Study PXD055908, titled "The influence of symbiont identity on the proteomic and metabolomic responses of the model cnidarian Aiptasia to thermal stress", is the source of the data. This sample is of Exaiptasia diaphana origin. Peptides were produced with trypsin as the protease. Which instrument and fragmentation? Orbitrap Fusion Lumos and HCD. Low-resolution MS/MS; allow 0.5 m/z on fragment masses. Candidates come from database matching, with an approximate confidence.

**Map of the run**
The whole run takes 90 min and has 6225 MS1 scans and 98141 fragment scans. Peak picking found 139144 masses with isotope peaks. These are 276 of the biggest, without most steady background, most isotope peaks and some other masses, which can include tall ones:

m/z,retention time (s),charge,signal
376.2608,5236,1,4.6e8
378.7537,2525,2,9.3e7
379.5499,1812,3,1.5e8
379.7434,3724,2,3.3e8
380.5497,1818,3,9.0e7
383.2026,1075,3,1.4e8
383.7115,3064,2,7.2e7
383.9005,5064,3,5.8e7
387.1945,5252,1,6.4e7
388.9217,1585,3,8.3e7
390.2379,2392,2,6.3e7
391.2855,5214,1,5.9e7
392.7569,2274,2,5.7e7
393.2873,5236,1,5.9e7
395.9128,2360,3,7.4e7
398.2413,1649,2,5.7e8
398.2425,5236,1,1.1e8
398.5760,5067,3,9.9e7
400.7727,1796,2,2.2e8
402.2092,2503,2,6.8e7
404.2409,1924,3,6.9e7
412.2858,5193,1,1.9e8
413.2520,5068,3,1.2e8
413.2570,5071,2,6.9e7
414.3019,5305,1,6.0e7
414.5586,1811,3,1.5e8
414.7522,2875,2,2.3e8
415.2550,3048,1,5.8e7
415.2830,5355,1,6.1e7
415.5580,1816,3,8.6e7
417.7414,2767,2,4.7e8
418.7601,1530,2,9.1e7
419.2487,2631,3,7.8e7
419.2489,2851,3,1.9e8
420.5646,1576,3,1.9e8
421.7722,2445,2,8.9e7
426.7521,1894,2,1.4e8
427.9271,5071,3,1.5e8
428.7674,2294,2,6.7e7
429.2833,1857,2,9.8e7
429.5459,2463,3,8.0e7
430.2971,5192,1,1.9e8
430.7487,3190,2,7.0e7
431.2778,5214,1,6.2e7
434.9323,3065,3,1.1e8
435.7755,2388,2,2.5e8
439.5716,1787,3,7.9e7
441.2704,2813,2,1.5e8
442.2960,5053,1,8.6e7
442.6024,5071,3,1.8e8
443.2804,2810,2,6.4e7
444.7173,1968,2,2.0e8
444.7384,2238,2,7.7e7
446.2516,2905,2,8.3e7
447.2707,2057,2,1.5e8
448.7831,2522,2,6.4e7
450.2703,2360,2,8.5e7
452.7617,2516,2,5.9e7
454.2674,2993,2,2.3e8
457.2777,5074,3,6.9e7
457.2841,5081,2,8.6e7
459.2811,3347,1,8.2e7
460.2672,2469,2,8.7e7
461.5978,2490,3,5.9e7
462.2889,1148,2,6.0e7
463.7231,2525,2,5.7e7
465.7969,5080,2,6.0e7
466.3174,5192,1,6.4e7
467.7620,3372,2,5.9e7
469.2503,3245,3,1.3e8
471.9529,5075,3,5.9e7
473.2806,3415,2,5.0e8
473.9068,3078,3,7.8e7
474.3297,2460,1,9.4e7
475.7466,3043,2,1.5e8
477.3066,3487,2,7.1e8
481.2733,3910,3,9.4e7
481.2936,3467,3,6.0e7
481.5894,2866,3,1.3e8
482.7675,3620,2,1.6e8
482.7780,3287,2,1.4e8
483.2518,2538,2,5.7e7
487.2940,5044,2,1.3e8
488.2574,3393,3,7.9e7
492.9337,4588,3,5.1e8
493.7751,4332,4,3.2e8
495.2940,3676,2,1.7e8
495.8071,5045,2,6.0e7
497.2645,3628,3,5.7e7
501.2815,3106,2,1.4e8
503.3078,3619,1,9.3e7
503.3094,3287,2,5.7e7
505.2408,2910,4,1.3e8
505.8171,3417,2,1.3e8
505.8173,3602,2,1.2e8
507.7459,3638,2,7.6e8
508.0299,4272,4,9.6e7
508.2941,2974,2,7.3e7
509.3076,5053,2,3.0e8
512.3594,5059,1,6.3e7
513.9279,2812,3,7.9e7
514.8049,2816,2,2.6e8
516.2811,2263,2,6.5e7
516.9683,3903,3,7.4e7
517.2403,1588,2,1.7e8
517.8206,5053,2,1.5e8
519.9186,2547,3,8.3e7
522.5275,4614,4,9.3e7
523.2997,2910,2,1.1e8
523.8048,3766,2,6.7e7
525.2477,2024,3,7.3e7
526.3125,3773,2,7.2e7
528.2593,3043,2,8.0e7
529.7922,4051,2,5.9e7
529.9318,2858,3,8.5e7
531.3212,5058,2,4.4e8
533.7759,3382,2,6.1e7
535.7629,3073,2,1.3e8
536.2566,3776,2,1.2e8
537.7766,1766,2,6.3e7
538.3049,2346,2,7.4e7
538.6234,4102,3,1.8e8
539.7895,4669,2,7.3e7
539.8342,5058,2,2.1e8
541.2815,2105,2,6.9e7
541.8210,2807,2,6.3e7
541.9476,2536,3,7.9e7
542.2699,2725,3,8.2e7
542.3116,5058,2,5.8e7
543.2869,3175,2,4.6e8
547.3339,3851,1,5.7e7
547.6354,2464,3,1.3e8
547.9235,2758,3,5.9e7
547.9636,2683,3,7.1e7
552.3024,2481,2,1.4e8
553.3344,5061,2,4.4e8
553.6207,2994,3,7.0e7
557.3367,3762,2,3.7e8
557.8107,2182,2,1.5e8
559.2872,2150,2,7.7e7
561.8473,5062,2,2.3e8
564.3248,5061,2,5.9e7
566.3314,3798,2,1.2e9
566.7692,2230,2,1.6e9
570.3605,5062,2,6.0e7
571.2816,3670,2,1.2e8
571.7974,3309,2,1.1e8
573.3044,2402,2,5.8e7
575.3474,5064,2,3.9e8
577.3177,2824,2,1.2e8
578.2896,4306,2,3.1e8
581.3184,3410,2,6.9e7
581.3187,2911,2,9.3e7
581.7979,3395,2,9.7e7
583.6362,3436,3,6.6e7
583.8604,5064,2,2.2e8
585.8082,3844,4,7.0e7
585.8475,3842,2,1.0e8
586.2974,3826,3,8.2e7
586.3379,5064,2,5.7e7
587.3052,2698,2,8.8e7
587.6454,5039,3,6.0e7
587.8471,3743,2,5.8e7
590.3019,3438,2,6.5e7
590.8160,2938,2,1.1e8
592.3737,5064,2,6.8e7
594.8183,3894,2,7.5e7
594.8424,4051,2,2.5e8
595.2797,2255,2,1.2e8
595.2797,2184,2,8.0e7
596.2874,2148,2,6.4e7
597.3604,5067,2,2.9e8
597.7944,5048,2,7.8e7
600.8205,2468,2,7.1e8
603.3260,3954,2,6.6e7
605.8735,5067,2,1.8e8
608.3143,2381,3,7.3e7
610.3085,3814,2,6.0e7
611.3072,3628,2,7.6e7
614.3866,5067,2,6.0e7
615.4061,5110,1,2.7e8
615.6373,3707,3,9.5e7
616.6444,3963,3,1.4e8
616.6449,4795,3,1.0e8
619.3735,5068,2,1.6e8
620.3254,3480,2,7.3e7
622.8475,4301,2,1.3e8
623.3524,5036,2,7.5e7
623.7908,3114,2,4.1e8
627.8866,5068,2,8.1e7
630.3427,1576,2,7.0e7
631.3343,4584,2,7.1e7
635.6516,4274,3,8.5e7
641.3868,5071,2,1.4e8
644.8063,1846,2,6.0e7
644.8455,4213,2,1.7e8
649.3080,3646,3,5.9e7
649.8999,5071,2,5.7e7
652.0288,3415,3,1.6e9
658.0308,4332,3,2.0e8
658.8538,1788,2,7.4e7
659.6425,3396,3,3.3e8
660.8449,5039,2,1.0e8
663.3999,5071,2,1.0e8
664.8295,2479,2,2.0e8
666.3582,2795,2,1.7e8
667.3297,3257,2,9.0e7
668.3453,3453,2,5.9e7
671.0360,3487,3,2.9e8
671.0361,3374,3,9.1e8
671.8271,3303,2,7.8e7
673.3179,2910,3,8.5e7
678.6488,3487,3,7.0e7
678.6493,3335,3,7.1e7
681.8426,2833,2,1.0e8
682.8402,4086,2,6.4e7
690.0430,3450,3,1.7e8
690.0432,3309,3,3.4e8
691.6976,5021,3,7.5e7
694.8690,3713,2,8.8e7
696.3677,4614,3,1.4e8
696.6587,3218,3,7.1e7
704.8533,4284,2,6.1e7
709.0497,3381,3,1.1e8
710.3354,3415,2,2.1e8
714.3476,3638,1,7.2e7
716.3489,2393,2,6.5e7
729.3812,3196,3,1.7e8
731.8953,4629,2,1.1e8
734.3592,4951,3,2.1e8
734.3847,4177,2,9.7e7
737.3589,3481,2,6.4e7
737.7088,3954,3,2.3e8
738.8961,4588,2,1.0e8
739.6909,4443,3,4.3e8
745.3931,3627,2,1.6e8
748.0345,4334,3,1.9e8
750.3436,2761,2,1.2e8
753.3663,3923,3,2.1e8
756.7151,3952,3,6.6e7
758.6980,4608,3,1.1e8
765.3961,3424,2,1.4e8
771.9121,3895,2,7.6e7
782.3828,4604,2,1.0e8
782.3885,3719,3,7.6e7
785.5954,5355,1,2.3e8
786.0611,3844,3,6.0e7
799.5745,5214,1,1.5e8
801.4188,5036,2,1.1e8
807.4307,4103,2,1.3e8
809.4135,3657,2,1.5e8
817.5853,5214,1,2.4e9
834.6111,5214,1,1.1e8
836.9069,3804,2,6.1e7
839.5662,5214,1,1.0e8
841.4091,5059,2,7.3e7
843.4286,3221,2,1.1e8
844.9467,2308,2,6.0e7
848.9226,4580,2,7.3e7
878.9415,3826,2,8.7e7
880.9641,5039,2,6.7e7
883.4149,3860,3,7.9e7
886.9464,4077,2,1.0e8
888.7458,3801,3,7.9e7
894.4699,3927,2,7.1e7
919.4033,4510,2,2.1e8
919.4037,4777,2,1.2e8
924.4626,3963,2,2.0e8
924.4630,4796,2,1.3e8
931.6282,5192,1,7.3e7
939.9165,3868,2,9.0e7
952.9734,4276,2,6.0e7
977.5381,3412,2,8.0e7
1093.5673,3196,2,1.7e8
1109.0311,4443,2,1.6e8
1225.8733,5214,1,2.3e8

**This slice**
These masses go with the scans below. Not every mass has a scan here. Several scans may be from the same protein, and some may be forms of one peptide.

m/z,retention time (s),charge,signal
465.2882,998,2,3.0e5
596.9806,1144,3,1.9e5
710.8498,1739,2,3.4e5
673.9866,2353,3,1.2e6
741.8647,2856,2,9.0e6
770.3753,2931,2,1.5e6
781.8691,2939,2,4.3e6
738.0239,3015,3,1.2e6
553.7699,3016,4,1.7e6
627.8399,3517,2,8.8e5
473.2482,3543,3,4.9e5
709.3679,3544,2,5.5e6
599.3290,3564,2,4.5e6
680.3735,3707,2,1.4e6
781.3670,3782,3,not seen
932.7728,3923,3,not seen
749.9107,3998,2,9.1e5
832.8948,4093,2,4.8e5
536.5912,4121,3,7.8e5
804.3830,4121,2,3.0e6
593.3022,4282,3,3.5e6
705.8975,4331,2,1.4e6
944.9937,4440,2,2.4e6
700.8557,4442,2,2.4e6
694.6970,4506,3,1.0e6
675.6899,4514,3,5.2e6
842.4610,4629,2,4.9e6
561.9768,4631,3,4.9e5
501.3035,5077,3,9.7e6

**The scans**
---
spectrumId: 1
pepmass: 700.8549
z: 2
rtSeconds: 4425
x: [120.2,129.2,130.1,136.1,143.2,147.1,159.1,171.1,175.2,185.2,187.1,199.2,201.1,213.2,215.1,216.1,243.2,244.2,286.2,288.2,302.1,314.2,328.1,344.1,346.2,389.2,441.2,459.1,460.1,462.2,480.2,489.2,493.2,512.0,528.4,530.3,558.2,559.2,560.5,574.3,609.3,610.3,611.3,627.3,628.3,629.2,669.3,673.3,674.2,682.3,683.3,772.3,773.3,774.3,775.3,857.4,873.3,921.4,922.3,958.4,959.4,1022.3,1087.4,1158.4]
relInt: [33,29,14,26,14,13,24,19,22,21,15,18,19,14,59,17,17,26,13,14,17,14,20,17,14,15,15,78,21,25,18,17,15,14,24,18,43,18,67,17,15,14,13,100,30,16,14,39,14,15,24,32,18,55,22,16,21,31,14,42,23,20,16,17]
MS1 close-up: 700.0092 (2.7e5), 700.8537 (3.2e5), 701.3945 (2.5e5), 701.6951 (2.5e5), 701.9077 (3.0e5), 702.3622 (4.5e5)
Proposed peptide: [Gln->pyro-Glu]-QGLPTM[Oxidation]FPQNLR - near certain
Marked peaks: 175.2 is y1+; 288.2 is y2+; 530.3 is y4+; 921.4 is y7+; 1022.3 is y8+; 512.0 is y8++; 560.5 is y9++; 480.2 is b5+; 462.2 is b5-H2O+; 609.3 is b6-H2O+ or y5-H2O+; 627.3 is y5+ or b6+; 774.3 is y6+ or b7+; 120.2 is Imm-F; 922.3 is y7+ iso1

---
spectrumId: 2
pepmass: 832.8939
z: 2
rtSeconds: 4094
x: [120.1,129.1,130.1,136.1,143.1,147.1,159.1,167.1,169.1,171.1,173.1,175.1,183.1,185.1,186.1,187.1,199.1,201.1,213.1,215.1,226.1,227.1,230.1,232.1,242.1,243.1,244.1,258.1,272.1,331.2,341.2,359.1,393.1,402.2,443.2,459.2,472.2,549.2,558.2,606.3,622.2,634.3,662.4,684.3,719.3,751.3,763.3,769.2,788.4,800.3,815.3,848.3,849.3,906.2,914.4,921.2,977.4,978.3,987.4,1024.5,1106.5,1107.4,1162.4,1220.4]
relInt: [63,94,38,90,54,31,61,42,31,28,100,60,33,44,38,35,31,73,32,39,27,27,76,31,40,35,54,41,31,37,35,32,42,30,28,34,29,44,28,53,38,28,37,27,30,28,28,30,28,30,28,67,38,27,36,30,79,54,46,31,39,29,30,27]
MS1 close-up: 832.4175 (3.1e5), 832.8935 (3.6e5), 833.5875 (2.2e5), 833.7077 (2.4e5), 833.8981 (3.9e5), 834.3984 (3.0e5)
Proposed peptide: SLEDNEEE[Carbamidomethyl]LFQVR - likely
Marked peaks: 175.1 is y1+; 402.2 is y3+; 549.2 is y4+; 662.4 is y5+; 848.3 is y6+; 977.4 is y7+; 1106.5 is y8+; 1220.4 is y9+; 201.1 is b2+; 183.1 is b2-H2O+; 800.3 is b7-NH3+; 173.1 is a2+; 120.1 is Imm-F; 849.3 is y6+ iso1; 978.3 is y7+ iso1; 1107.4 is y8+ iso1

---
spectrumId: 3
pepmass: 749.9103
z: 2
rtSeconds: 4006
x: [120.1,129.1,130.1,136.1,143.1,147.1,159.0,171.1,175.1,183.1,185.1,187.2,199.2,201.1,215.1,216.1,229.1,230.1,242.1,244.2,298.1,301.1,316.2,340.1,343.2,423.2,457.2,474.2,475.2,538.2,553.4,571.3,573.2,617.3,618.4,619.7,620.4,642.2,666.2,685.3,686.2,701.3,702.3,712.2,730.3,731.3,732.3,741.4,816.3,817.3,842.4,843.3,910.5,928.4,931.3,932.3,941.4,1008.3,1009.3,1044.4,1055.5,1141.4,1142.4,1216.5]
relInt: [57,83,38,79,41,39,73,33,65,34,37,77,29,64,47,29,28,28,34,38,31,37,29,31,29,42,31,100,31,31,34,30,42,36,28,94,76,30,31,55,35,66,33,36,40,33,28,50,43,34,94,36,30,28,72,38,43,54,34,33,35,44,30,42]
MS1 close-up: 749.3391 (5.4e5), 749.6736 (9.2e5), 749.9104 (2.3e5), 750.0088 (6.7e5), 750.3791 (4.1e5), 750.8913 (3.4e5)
Proposed peptide: DLNTNVTVLEVGPK - very likely
Marked peaks: 147.1 is y1+; 244.2 is y2+; 301.1 is y3+; 642.2 is y6+; 741.4 is y7+; 842.4 is y8+; 941.4 is y9+; 1055.5 is y10+; 229.1 is b2+; 343.2 is b3+; 129.1 is y1-H2O+; 201.1 is a2+; 843.3 is y8+ iso1

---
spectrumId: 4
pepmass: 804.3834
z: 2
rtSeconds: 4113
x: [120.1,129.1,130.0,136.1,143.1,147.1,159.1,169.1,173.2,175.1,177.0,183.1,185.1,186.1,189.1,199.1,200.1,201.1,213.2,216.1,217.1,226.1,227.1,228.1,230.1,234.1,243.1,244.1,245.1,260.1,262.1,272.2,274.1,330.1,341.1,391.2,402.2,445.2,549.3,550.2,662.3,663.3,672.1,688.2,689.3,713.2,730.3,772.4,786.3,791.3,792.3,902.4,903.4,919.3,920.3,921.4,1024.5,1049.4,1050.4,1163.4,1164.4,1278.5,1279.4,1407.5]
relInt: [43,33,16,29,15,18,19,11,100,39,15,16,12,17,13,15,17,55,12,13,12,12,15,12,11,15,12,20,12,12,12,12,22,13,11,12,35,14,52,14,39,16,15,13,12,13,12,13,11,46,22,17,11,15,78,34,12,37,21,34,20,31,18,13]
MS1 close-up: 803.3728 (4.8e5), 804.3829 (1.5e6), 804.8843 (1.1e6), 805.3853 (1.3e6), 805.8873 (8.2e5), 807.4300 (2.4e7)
Proposed peptide: SLEDNEEELFQVR - near certain
Marked peaks: 175.1 is y1+; 274.1 is y2+; 402.2 is y3+; 549.3 is y4+; 662.3 is y5+; 791.3 is y6+; 920.3 is y7+; 1049.4 is y8+; 1163.4 is y9+; 1278.5 is y10+; 1407.5 is y11+; 201.1 is b2+; 330.1 is b3+; 445.2 is b4+; 688.2 is b6+; 902.4 is y7-H2O+; 183.1 is b2-H2O+; 173.2 is a2+; 120.1 is Imm-F; 550.2 is y4+ iso1; 663.3 is y5+ iso1; 792.3 is y6+ iso1; 903.4 is y7-H2O+ iso1; 921.4 is y7+ iso1; 1050.4 is y8+ iso1; 1164.4 is y9+ iso1; 1279.4 is y10+ iso1

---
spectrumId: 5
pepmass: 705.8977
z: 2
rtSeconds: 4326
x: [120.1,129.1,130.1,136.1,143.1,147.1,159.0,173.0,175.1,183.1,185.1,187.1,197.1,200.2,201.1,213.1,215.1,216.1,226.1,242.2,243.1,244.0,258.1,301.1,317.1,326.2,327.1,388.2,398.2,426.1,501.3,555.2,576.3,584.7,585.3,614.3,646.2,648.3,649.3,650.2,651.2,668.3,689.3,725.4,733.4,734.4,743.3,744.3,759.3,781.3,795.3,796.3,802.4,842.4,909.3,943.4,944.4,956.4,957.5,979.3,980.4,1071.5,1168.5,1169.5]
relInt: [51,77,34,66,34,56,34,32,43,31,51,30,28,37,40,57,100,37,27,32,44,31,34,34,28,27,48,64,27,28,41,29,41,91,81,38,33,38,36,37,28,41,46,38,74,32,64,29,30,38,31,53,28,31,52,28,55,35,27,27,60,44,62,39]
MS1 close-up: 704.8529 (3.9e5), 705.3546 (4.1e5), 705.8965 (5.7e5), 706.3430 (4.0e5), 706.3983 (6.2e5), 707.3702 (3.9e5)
Proposed peptide: ELPDNVELILQK - near certain
Marked peaks: 147.1 is y1+; 388.2 is y3+; 501.3 is y4+; 614.3 is y5+; 743.3 is y6+; 842.4 is y7+; 956.4 is y8+; 1071.5 is y9+; 1168.5 is y10+; 243.1 is b2+; 668.3 is b6+; 215.1 is a2+; 744.3 is y6+ iso1; 957.5 is y8+ iso1; 1169.5 is y10+ iso1

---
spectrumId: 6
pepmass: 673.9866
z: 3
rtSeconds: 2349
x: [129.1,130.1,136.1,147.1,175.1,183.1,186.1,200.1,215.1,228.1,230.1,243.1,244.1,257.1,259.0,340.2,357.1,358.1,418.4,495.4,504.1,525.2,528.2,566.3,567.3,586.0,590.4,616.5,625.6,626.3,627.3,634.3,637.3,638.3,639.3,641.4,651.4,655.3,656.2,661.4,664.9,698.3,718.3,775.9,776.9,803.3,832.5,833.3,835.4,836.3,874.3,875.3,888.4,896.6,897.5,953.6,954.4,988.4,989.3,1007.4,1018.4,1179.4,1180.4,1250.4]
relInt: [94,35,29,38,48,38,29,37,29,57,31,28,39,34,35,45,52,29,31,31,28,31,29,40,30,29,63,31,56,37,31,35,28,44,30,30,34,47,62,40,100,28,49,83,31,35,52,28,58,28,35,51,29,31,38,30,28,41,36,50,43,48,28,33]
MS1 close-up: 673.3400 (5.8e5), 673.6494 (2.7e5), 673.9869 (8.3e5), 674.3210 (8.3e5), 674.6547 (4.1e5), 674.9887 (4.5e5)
Proposed peptide: LNELDNAAGDGDC[Carbamidomethyl]GTTLKR - near certain
Marked peaks: 175.1 is y1+; 835.4 is y7+; 418.4 is y7++; 1007.4 is y9+; 504.1 is y9++; 1179.4 is y11+; 590.4 is y11++; 1250.4 is y12+; 625.6 is y12++; 661.4 is y13++; 718.3 is y14++; 775.9 is y15++; 832.5 is y16++; 228.1 is b2+; 357.1 is b3+; 803.3 is b16++; 200.1 is a2+; 836.3 is y7+ iso1; 1180.4 is y11+ iso1

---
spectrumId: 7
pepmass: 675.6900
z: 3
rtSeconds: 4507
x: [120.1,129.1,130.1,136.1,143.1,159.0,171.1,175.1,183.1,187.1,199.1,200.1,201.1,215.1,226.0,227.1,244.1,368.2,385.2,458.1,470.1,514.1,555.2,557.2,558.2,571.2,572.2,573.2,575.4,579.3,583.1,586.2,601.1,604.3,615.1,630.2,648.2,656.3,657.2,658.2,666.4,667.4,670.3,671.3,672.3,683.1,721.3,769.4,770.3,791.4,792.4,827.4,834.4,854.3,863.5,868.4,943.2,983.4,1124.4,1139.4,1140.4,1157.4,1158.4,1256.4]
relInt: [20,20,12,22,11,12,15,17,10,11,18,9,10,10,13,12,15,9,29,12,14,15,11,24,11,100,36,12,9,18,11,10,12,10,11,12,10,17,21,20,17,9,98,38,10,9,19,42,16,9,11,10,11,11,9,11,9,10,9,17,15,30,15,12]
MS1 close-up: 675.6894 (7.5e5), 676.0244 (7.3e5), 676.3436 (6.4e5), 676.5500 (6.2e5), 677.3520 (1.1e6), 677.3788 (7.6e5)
Proposed peptide: ENEDIVKDVDVVVGEPLR - near certain
Marked peaks: 175.1 is y1+; 385.2 is y3+; 514.1 is y4+; 571.2 is y5+; 670.3 is y6+; 769.4 is y7+; 868.4 is y8+; 983.4 is y9+; 827.4 is y15++; 244.1 is b2+; 601.1 is b5+; 1157.4 is b10+; 579.3 is b10++; 368.2 is y3-NH3+; 226.0 is b2-H2O+; 470.1 is b4-H2O+; 583.1 is b5-H2O+; 572.2 is y5+ iso1; 671.3 is y6+ iso1; 770.3 is y7+ iso1; 1158.4 is b10+ iso1

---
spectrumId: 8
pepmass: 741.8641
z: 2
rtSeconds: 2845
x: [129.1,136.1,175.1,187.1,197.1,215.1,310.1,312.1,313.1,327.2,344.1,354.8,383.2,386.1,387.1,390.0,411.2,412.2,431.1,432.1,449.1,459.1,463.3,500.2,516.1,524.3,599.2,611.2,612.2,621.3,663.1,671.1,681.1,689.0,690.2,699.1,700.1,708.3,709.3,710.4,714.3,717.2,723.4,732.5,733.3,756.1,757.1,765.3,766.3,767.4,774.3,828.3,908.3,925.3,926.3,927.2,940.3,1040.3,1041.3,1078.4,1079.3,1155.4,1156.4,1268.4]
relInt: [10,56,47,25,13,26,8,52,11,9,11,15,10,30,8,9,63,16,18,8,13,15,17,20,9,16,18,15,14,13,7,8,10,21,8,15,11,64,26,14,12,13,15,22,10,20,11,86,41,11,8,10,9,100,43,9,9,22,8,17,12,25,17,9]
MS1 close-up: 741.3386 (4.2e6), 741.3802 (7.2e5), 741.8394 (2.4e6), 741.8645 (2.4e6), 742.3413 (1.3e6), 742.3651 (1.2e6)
Proposed peptide: LTLDDPNDVNPNR - near certain
Marked peaks: 175.1 is y1+; 386.1 is y3+; 500.2 is y4+; 599.2 is y5+; 714.3 is y6+; 828.3 is y7+; 925.3 is y8+; 463.3 is y8++; 1040.3 is y9+; 1155.4 is y10+; 1268.4 is y11+; 215.1 is b2+; 197.1 is b2-H2O+; 310.1 is b3-H2O+; 187.1 is a2+; 387.1 is y3+ iso1; 926.3 is y8+ iso1; 1041.3 is y9+ iso1; 1156.4 is y10+ iso1

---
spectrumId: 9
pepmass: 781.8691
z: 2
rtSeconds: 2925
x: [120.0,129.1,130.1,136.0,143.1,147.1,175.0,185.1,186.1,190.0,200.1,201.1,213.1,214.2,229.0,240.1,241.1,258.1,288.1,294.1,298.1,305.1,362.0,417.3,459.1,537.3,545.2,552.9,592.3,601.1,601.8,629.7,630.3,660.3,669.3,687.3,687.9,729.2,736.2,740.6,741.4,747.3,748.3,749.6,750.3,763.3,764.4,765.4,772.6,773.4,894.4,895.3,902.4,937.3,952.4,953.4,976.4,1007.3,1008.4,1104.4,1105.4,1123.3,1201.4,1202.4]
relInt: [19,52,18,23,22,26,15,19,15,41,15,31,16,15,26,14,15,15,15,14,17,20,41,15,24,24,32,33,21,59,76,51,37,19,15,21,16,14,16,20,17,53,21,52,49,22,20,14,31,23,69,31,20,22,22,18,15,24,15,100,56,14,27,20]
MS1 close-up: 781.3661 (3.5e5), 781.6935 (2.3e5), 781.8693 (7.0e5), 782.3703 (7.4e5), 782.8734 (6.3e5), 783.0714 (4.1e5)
Proposed peptide: [Acetyl]-M[Oxidation]DGPPLFSDQNRK - near certain
Marked peaks: 147.1 is y1+; 417.3 is y3+; 545.2 is y4+; 660.3 is y5+; 747.3 is y6+; 894.4 is y7+; 1007.3 is y8+; 1104.4 is y9+; 552.9 is y9++; 1201.4 is y10+; 601.8 is y10++; 629.7 is y11++; 687.3 is y12++; 190.0 is b1+; 305.1 is b2+; 362.0 is b3+; 459.1 is b4+; 669.3 is b6+; 129.1 is y1-H2O+; 772.6 is prec-H2O++; 120.0 is Imm-F; 748.3 is y6+ iso1; 895.3 is y7+ iso1; 1008.4 is y8+ iso1; 1105.4 is y9+ iso1; 1202.4 is y10+ iso1

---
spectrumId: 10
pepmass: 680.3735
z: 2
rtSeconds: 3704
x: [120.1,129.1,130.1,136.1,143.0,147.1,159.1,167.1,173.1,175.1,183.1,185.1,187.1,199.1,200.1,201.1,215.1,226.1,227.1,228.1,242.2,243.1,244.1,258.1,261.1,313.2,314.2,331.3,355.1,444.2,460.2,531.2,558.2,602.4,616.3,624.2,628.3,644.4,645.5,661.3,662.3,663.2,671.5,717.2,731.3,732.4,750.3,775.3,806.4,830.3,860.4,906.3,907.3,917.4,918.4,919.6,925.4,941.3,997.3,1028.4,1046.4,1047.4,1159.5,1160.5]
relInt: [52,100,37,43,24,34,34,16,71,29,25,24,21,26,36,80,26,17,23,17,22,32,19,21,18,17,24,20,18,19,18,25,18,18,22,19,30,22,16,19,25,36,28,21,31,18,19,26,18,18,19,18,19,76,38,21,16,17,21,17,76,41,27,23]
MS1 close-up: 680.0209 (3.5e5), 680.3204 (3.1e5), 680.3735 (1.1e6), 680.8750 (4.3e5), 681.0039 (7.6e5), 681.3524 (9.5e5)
Proposed peptide: SLIEGESAIELAK - near certain
Marked peaks: 147.1 is y1+; 331.3 is y3+; 460.2 is y4+; 644.4 is y6+; 731.3 is y7+; 860.4 is y8+; 917.4 is y9+; 1046.4 is y10+; 1159.5 is y11+; 201.1 is b2+; 314.2 is b3+; 129.1 is y1-H2O+; 200.1 is y2-H2O+; 1028.4 is y10-H2O+; 183.1 is b2-H2O+; 173.1 is a2+; 671.5 is prec-H2O++; 732.4 is y7+ iso1; 918.4 is y9+ iso1; 1047.4 is y10+ iso1; 1160.5 is y11+ iso1

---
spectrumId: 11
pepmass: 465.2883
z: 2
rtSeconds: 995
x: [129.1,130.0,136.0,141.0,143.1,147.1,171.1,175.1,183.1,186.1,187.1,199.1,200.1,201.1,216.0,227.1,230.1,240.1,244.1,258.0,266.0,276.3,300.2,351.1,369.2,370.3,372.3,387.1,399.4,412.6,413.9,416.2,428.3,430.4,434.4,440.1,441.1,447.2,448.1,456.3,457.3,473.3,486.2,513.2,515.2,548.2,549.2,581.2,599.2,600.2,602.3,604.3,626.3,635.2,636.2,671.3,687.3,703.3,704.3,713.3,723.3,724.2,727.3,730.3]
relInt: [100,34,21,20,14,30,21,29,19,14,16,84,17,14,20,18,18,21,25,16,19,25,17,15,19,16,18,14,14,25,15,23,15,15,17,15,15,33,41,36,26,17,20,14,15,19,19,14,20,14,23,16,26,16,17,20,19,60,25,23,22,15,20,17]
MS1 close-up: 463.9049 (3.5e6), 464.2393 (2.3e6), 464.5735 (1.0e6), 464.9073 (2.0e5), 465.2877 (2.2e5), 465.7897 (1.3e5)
Proposed peptide: LLTETKPK - very likely
Marked peaks: 147.1 is y1+; 244.1 is y2+; 372.3 is y3+; 473.3 is y4+; 602.3 is y5+; 703.3 is y6+; 227.1 is b2+; 129.1 is y1-H2O+; 199.1 is a2+; 300.2 is a3+; 456.3 is prec-H2O++; 704.3 is y6+ iso1

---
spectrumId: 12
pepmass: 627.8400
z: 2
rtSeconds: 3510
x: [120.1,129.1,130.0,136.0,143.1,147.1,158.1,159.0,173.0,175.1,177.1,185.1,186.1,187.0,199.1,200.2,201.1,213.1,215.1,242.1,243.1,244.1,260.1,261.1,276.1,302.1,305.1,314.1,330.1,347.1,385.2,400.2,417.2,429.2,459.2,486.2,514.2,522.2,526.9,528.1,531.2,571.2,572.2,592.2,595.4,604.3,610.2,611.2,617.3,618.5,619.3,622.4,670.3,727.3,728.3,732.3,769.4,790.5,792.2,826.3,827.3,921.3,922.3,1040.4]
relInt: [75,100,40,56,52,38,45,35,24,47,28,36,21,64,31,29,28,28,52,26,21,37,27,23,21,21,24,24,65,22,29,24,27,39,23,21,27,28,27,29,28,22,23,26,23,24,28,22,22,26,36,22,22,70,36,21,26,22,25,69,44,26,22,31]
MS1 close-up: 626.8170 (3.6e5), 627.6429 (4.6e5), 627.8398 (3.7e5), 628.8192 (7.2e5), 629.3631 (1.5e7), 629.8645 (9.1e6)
Proposed peptide: DVDVVVGE[Carbamidomethyl]PLR - likely
Marked peaks: 175.1 is y1+; 385.2 is y3+; 571.2 is y4+; 727.3 is y6+; 826.3 is y7+; 1040.4 is y9+; 215.1 is b2+; 330.1 is b3+; 429.2 is b4+; 528.1 is b5+; 187.0 is a2+; 302.1 is a3+; 728.3 is y6+ iso1; 827.3 is y7+ iso1

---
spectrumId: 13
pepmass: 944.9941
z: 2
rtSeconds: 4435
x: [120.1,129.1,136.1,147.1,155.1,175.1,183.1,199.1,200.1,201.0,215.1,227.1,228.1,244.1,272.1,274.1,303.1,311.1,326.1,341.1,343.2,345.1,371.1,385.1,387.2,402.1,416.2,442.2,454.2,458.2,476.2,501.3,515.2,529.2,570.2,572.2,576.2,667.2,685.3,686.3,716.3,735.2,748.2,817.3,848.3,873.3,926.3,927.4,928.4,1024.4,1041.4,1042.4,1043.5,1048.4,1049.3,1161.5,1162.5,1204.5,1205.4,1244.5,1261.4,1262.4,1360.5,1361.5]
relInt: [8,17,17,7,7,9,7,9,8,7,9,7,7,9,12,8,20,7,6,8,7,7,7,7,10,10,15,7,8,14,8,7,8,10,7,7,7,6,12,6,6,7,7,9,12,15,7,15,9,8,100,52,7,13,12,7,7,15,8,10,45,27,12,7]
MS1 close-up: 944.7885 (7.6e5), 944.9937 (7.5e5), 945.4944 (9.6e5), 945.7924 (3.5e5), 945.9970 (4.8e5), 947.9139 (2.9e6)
Proposed peptide: LIC[Carbamidomethyl]AAVGYPAPSITWNR - near certain
Marked peaks: 175.1 is y1+; 576.2 is y4+; 873.3 is y7+; 1041.4 is y9+; 1204.5 is y10+; 1261.4 is y11+; 1360.5 is y12+; 716.3 is y13++; 227.1 is b2+; 387.2 is b3+; 458.2 is b4+; 529.2 is b5+; 685.3 is b7+; 848.3 is b8+; 272.1 is y2-NH3+; 926.3 is y8-H2O+; 1024.4 is y9-NH3+; 1244.5 is y11-NH3+; 667.2 is b7-H2O+; 199.1 is a2+; 501.3 is a5+; 927.4 is b9-H2O+ or y8-NH3+; 136.1 is Imm-Y; 686.3 is b7+ iso1; 1042.4 is y9+ iso1; 1205.4 is y10+ iso1; 1262.4 is y11+ iso1; 1361.5 is y12+ iso1

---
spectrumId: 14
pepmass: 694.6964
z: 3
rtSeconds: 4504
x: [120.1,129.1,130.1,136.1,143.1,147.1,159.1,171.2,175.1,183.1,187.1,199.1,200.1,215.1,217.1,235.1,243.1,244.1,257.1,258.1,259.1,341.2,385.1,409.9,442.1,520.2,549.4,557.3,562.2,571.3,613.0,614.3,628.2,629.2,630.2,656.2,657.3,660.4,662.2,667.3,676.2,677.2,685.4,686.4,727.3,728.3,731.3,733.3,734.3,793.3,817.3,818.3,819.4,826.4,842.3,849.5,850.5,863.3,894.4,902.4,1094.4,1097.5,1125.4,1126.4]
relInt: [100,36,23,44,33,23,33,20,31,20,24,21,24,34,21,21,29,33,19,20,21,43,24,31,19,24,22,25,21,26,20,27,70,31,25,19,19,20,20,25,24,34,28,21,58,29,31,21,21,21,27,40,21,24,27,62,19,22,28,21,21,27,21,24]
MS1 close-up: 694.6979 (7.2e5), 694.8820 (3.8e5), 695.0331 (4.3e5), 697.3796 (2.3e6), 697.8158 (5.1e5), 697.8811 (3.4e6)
Proposed peptide: ENEDIVKDVDVVVGE[Carbamidomethyl]PLR - toss-up
Marked peaks: 175.1 is y1+; 385.1 is y3+; 571.3 is y4+; 628.2 is y5+; 727.3 is y6+; 826.4 is y7+; 244.1 is b2+; 849.5 is b15++; 629.2 is y5+ iso1; 728.3 is y6+ iso1

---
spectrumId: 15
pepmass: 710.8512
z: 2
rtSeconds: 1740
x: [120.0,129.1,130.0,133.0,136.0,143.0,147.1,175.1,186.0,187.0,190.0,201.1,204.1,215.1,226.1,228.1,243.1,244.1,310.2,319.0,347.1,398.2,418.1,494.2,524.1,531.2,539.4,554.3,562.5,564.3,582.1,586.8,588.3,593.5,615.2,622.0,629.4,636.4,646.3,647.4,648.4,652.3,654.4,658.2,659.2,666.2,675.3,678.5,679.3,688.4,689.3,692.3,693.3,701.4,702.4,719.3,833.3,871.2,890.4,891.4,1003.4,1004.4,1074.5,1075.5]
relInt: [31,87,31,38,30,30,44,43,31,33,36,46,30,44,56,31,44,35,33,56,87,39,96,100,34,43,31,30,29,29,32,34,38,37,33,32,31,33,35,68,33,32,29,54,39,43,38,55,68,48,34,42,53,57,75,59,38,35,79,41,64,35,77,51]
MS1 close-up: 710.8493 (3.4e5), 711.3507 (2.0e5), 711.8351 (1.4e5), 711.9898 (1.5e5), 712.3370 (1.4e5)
Proposed peptide: [Carbamidomethyl]-C[Carbamidomethyl]EALGNPKPSYK - likely; C[Carbamidomethyl]E[Carbamidomethyl]ALGNPKPSYK - long shot
Marked peaks, taking the likeliest candidate: 147.1 is y1+; 310.2 is y2+; 494.2 is y4+; 719.3 is y6+; 833.3 is y7+; 890.4 is y8+; 1003.4 is y9+; 1074.5 is y10+; 347.1 is b2+; 418.1 is b3+; 531.2 is b4+; 588.3 is b5+; 190.0 is a1+; 319.0 is a2+; 136.0 is Imm-Y; 891.4 is y8+ iso1; 1004.4 is y9+ iso1; 1075.5 is y10+ iso1

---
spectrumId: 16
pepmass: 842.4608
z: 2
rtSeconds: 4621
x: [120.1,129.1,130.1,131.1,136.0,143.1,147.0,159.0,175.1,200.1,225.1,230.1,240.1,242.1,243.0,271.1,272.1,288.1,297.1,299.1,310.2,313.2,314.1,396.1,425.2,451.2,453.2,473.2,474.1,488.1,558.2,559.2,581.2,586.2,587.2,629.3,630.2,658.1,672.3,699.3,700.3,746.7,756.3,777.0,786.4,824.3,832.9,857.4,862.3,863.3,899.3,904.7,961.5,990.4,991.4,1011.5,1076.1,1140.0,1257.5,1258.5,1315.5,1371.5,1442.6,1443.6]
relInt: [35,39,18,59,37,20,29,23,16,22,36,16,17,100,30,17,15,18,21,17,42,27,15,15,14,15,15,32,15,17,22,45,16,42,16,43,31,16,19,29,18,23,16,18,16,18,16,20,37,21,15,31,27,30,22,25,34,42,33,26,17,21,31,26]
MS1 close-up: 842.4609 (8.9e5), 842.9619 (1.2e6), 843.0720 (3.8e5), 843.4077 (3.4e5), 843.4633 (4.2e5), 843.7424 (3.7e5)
Proposed peptide: LQAGGPGLQYILYYK - near certain
Marked peaks: 147.0 is y1+; 310.2 is y2+; 473.2 is y3+; 586.2 is y4+; 699.3 is y5+; 862.3 is y6+; 990.4 is y7+; 1257.5 is y10+; 629.3 is y10++; 658.1 is y11++; 1371.5 is y12+; 1442.6 is y13+; 242.1 is b2+; 313.2 is b3+; 581.2 is b7+; 129.1 is y1-H2O+; 225.1 is b2-NH3+; 136.0 is Imm-Y; 587.2 is y4+ iso1; 863.3 is y6+ iso1; 991.4 is y7+ iso1; 1258.5 is y10+ iso1; 1443.6 is y13+ iso1

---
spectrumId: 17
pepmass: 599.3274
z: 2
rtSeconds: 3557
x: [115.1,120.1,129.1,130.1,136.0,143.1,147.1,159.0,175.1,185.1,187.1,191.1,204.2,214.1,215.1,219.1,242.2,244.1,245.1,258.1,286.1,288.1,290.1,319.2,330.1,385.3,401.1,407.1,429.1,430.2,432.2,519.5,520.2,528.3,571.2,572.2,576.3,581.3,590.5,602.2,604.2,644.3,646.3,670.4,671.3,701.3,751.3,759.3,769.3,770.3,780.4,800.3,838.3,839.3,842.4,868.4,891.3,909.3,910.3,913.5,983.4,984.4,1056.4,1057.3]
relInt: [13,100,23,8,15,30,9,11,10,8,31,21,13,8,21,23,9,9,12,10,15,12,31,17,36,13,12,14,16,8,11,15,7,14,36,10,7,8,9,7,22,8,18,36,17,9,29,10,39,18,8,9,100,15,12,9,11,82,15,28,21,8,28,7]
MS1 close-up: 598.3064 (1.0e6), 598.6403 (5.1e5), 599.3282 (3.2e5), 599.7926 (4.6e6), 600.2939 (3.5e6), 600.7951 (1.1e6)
Compared with scan 7, this peptide measures about 827.41 Da lighter. Shared peaks include scan 7's y1+, y3+, y5+, y6+, y7+, y8+ and y9+. Shifted by that mass: scan 7's b10+ to 330.1 (b3+ here).
Proposed peptide: DVDVVVGEPLR - near certain
Marked peaks: 175.1 is y1+; 288.1 is y2+; 385.3 is y3+; 571.2 is y5+; 286.1 is y5++; 670.4 is y6+; 769.3 is y7+; 868.4 is y8+; 983.4 is y9+; 215.1 is b2+; 330.1 is b3+; 429.1 is b4+; 528.3 is b5+; 187.1 is a2+; 401.1 is a4+; 590.5 is prec-H2O++; 572.2 is y5+ iso1; 671.3 is y6+ iso1; 770.3 is y7+ iso1; 984.4 is y9+ iso1

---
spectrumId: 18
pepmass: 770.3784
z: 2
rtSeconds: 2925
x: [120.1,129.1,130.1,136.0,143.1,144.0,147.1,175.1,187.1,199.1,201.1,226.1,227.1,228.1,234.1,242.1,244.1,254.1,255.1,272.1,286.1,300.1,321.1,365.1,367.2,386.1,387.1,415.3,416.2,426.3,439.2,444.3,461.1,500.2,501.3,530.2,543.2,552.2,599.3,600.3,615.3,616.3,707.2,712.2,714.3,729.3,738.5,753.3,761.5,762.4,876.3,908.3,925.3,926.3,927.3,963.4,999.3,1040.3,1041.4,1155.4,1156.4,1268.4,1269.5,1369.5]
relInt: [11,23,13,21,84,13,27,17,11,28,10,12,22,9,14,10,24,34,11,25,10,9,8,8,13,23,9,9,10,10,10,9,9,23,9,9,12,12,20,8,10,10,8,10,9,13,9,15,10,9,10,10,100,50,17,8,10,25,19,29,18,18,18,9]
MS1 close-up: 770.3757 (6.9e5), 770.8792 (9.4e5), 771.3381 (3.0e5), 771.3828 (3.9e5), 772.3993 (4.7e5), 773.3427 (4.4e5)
Compared with scan 8, this peptide measures about 57.03 Da heavier. The peaks in common include that scan's y1+, y3+, y5+, y6+, y8+, y10+ and y11+. Moved by the same mass: that scan's b2+ to 272.1.
Proposed peptide: [Carbamidomethyl]-LTLDDPNDVNPNR - likely
Marked peaks: 175.1 is y1+; 386.1 is y3+; 599.3 is y5+; 714.3 is y6+; 925.3 is y8+; 1155.4 is y10+; 1268.4 is y11+; 1369.5 is y12+; 272.1 is b2+; 615.3 is b5+; 712.2 is b6+; 908.3 is y8-NH3+; 254.1 is b2-H2O+; 367.2 is b3-H2O+; 143.1 is a1+; 244.1 is a2+; 500.2 is y4+ or b4+; 1040.3 is y9+ or b9+; 761.5 is prec-H2O++; 387.1 is y3+ iso1; 600.3 is y5+ iso1; 926.3 is y8+ iso1; 1156.4 is y10+ iso1

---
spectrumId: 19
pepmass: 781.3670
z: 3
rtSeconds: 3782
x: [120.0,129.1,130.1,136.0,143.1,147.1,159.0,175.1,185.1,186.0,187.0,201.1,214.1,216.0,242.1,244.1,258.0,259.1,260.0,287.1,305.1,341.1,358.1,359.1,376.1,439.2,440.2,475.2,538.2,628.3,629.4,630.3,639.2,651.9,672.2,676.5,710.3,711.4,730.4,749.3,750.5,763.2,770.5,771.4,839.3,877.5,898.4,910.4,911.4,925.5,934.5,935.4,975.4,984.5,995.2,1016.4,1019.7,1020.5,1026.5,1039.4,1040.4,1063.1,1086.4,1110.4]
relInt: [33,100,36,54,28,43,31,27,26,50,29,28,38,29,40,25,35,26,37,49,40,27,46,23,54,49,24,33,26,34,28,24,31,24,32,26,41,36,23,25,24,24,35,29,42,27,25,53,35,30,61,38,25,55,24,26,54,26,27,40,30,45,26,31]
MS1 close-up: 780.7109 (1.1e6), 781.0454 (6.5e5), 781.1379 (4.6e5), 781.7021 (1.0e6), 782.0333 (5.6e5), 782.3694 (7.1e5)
Proposed peptide: [Carbamidomethyl]-C[Carbamidomethyl]SAVNTIGKDEAEAEATVYEK - very likely
Marked peaks: 147.1 is y1+; 439.2 is y3+; 538.2 is y4+; 639.2 is y5+; 710.3 is y6+; 839.3 is y7+; 910.4 is y8+; 1039.4 is y9+; 1110.4 is y10+; 770.5 is y14++; 877.5 is y16++; 934.5 is y17++; 1019.7 is y19++; 1063.1 is y20++; 305.1 is b2+; 376.1 is b3+; 475.2 is b4+; 129.1 is y1-H2O+; 925.5 is y17-H2O++; 358.1 is b3-H2O+; 672.2 is b6-H2O+; 136.0 is Imm-Y; 911.4 is y8+ iso1; 1040.4 is y9+ iso1

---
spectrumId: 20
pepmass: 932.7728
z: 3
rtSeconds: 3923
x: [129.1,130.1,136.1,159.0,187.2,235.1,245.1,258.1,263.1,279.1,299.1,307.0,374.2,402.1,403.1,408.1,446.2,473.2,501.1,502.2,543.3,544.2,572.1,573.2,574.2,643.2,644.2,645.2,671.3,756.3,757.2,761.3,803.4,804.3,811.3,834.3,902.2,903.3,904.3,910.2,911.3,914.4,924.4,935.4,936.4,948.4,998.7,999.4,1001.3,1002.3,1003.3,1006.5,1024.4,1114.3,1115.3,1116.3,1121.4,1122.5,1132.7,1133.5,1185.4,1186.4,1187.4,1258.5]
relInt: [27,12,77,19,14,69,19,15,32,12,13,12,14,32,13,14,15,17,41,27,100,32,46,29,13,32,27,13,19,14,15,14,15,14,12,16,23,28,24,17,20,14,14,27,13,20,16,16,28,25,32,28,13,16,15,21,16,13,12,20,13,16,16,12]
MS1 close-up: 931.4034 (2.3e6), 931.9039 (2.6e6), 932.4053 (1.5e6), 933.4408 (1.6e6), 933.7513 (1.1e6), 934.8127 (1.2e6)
Proposed peptide: VYYDEETGEELSTGTWTYKPPTTK at M+1 - very likely
Marked peaks: 446.2 is y4+; 543.3 is y5+; 671.3 is y6+; 834.3 is y7+; 935.4 is y8+; 1121.4 is y9+; 948.4 is y17++; 999.4 is y18++; 1185.4 is y21++; 263.1 is b2+; 129.1 is y1-H2O+; 245.1 is b2-H2O+; 408.1 is b3-H2O+; 235.1 is a2+; 136.1 is Imm-Y; 159.0 is Imm-W; 544.2 is y5+ iso1; 936.4 is y8+ iso1; 1122.5 is y9+ iso1

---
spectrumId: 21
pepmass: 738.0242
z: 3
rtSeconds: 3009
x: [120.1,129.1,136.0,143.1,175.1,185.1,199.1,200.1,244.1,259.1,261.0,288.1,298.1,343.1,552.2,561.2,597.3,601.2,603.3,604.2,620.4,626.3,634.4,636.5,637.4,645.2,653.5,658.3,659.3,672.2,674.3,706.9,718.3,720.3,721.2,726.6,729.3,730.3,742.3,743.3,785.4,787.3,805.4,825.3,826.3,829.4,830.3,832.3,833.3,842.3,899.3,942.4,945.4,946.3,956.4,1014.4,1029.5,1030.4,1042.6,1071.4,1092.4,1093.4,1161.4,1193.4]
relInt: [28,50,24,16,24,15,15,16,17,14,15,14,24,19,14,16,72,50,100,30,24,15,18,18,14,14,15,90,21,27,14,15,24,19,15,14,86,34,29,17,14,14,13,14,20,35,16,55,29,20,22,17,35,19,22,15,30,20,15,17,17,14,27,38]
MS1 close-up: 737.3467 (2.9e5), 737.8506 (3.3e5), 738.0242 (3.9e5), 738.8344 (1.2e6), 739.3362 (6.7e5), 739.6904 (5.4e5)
Proposed peptide: KADADKYAQEFINDPTTER - very likely
Marked peaks: 175.1 is y1+; 603.3 is y5+; 718.3 is y6+; 832.3 is y7+; 945.4 is y8+; 1092.4 is y9+; 1042.6 is y18++; 200.1 is b2+; 561.2 is b10++; 634.4 is b11++; 805.4 is b14++; 298.1 is b3-NH3+; 120.1 is Imm-F; 136.0 is Imm-Y; 604.2 is y5+ iso1; 833.3 is y7+ iso1; 946.3 is y8+ iso1; 1093.4 is y9+ iso1

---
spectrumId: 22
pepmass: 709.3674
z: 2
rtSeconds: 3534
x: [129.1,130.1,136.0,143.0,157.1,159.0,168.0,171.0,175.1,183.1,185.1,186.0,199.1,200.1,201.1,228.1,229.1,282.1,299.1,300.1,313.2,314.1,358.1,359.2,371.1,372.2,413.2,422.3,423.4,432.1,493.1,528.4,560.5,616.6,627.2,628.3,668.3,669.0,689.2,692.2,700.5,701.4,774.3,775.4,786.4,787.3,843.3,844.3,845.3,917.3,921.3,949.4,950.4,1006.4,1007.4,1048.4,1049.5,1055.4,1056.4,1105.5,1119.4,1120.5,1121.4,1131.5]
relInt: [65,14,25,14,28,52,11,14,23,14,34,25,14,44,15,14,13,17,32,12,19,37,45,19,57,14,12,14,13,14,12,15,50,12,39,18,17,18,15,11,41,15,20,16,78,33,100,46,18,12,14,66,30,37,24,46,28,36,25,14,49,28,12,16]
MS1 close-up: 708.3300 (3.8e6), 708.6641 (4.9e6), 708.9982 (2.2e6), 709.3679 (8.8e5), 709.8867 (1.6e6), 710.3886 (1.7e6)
Compared with scan 1, this peptide measures about 17.02 Da heavier. The peaks in common include scan 1's y1+, y7+ and y9++.
Proposed peptide: QGLPTM[Oxidation]FPQNLR - very likely
Marked peaks: 175.1 is y1+; 627.2 is y5+; 774.3 is y6+; 921.3 is y7+; 1119.4 is y9+; 560.5 is y9++; 616.6 is y10++; 299.1 is b3+; 157.1 is y1-H2O+; 168.0 is b2-H2O+; 282.1 is b3-NH3+; 700.5 is prec-H2O++; 628.3 is y5+ iso1; 1120.5 is y9+ iso1

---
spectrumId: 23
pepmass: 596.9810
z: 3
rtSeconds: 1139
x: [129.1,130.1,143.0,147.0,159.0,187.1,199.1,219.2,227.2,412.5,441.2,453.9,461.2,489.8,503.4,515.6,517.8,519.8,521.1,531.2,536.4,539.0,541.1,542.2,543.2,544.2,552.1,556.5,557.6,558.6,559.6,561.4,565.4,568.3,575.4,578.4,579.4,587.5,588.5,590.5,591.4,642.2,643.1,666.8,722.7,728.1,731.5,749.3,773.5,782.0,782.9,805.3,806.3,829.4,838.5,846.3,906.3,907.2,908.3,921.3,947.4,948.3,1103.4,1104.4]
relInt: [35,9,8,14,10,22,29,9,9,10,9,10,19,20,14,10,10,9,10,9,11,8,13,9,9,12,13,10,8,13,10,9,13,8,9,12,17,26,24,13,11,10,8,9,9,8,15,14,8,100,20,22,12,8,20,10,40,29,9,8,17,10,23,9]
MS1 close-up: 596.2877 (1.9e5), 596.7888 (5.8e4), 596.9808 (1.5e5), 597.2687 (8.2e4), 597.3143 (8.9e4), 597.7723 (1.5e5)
Compared with scan 11, the neutral mass is about 859.36 Da heavier. Recurring here: scan 11's b2+ and y1+. Moved by the same mass: scan 11's y2+ to 1103.4 (y9+ here).
Proposed peptide: LLTETKPKEEQESEK - near certain
Marked peaks: 147.0 is y1+; 749.3 is y6+; 1103.4 is y9+; 552.1 is y9++; 666.8 is y11++; 731.5 is y12++; 782.0 is y13++; 838.5 is y14++; 227.2 is b2+; 521.1 is b9++; 129.1 is y1-H2O+; 199.1 is a2+; 1104.4 is y9+ iso1

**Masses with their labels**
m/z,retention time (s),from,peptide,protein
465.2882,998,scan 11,LLTETKPK,RanBD1 domain-containing protein (A0A913Y6C1)
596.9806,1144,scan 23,LLTETKPKEEQESEK,RanBD1 domain-containing protein (A0A913Y6C1)
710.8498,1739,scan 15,[Carbamidomethyl]-C[Carbamidomethyl]EALGNPKPSYK (uncertain),"Uncharacterized protein (A0A913XS73), if the peptide is right"
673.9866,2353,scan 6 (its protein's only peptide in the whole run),LNELDNAAGDGDC[Carbamidomethyl]GTTLKR,Triokinase/FMN cyclase (A0A913WZY8) (rests on one peptide)
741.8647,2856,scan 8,LTLDDPNDVNPNR,Uncharacterized protein (A0A913XS73)
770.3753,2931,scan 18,[Carbamidomethyl]-LTLDDPNDVNPNR (uncertain),"Uncharacterized protein (A0A913XS73), if the peptide is right"
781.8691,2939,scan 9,[Acetyl]-M[Oxidation]DGPPLFSDQNRK,FAD-binding PCMH-type domain-containing protein (A0A913X1S1)
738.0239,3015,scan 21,KADADKYAQEFINDPTTER,Uncharacterized protein (A0A913XS73)
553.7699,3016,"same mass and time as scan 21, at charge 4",KADADKYAQEFINDPTTER,Uncharacterized protein (A0A913XS73)
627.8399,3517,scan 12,DVDVVVGE[Carbamidomethyl]PLR (uncertain),"Uncharacterized protein (A0A913XS73), if the peptide is right"
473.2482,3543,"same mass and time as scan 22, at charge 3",QGLPTM[Oxidation]FPQNLR,Uncharacterized protein (A0A913XS73)
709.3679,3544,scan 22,QGLPTM[Oxidation]FPQNLR,Uncharacterized protein (A0A913XS73)
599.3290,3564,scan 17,DVDVVVGEPLR,Uncharacterized protein (A0A913XS73)
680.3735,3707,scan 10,SLIEGESAIELAK,Major vault protein (A0A913WX96)
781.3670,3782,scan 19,[Carbamidomethyl]-C[Carbamidomethyl]SAVNTIGKDEAEAEATVYEK,Uncharacterized protein (A0A913XS73)
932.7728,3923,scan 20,VYYDEETGEELSTGTWTYKPPTTK at M+1,FAD-binding PCMH-type domain-containing protein (A0A913X1S1)
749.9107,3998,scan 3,DLNTNVTVLEVGPK,Major vault protein (A0A913WX96)
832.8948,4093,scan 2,SLEDNEEE[Carbamidomethyl]LFQVR (uncertain),"RanBD1 domain-containing protein (A0A913Y6C1), if the peptide is right"
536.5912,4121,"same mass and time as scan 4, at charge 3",SLEDNEEELFQVR,RanBD1 domain-containing protein (A0A913Y6C1)
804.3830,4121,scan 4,SLEDNEEELFQVR,RanBD1 domain-containing protein (A0A913Y6C1)
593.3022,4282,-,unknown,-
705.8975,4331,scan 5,ELPDNVELILQK,Major vault protein (A0A913WX96)
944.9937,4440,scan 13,LIC[Carbamidomethyl]AAVGYPAPSITWNR,Uncharacterized protein (A0A913XS73)
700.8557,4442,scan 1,[Gln->pyro-Glu]-QGLPTM[Oxidation]FPQNLR,Uncharacterized protein (A0A913XS73)
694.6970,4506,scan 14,ENEDIVKDVDVVVGE[Carbamidomethyl]PLR (only a guess),"Uncharacterized protein (A0A913XS73), if the peptide is right"
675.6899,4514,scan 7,ENEDIVKDVDVVVGEPLR,Uncharacterized protein (A0A913XS73)
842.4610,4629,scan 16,LQAGGPGLQYILYYK,Uncharacterized protein (A0A913XS73)
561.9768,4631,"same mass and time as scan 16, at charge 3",LQAGGPGLQYILYYK,Uncharacterized protein (A0A913XS73)
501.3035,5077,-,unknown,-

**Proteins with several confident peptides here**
- Scans 1, 7, 8, 13, 16, 17, 19, 21 and 22: 8 peptides of Uncharacterized protein (A0A913XS73). These scans cover residues 35-47, 133-150, 269-285, 515-535, 725-736, 755-769 and 881-899 of its 1398 residues. Scans 12, 14, 15 and 18 may belong here too.
- Scans 3, 5 and 10: 3 peptides of Major vault protein (A0A913WX96). These scans cover residues 17-30, 422-433 and 731-743 of its 851 residues.
- Scans 4, 11 and 23: 3 peptides of RanBD1 domain-containing protein (A0A913Y6C1). These scans cover residues 30-42 and 151-165 of its 223 residues. Scan 2 may belong here too.
- Scans 9 and 20: 2 peptides of FAD-binding PCMH-type domain-containing protein (A0A913X1S1). These scans cover residues 1-13 and 1190-1213 of its 1309 residues.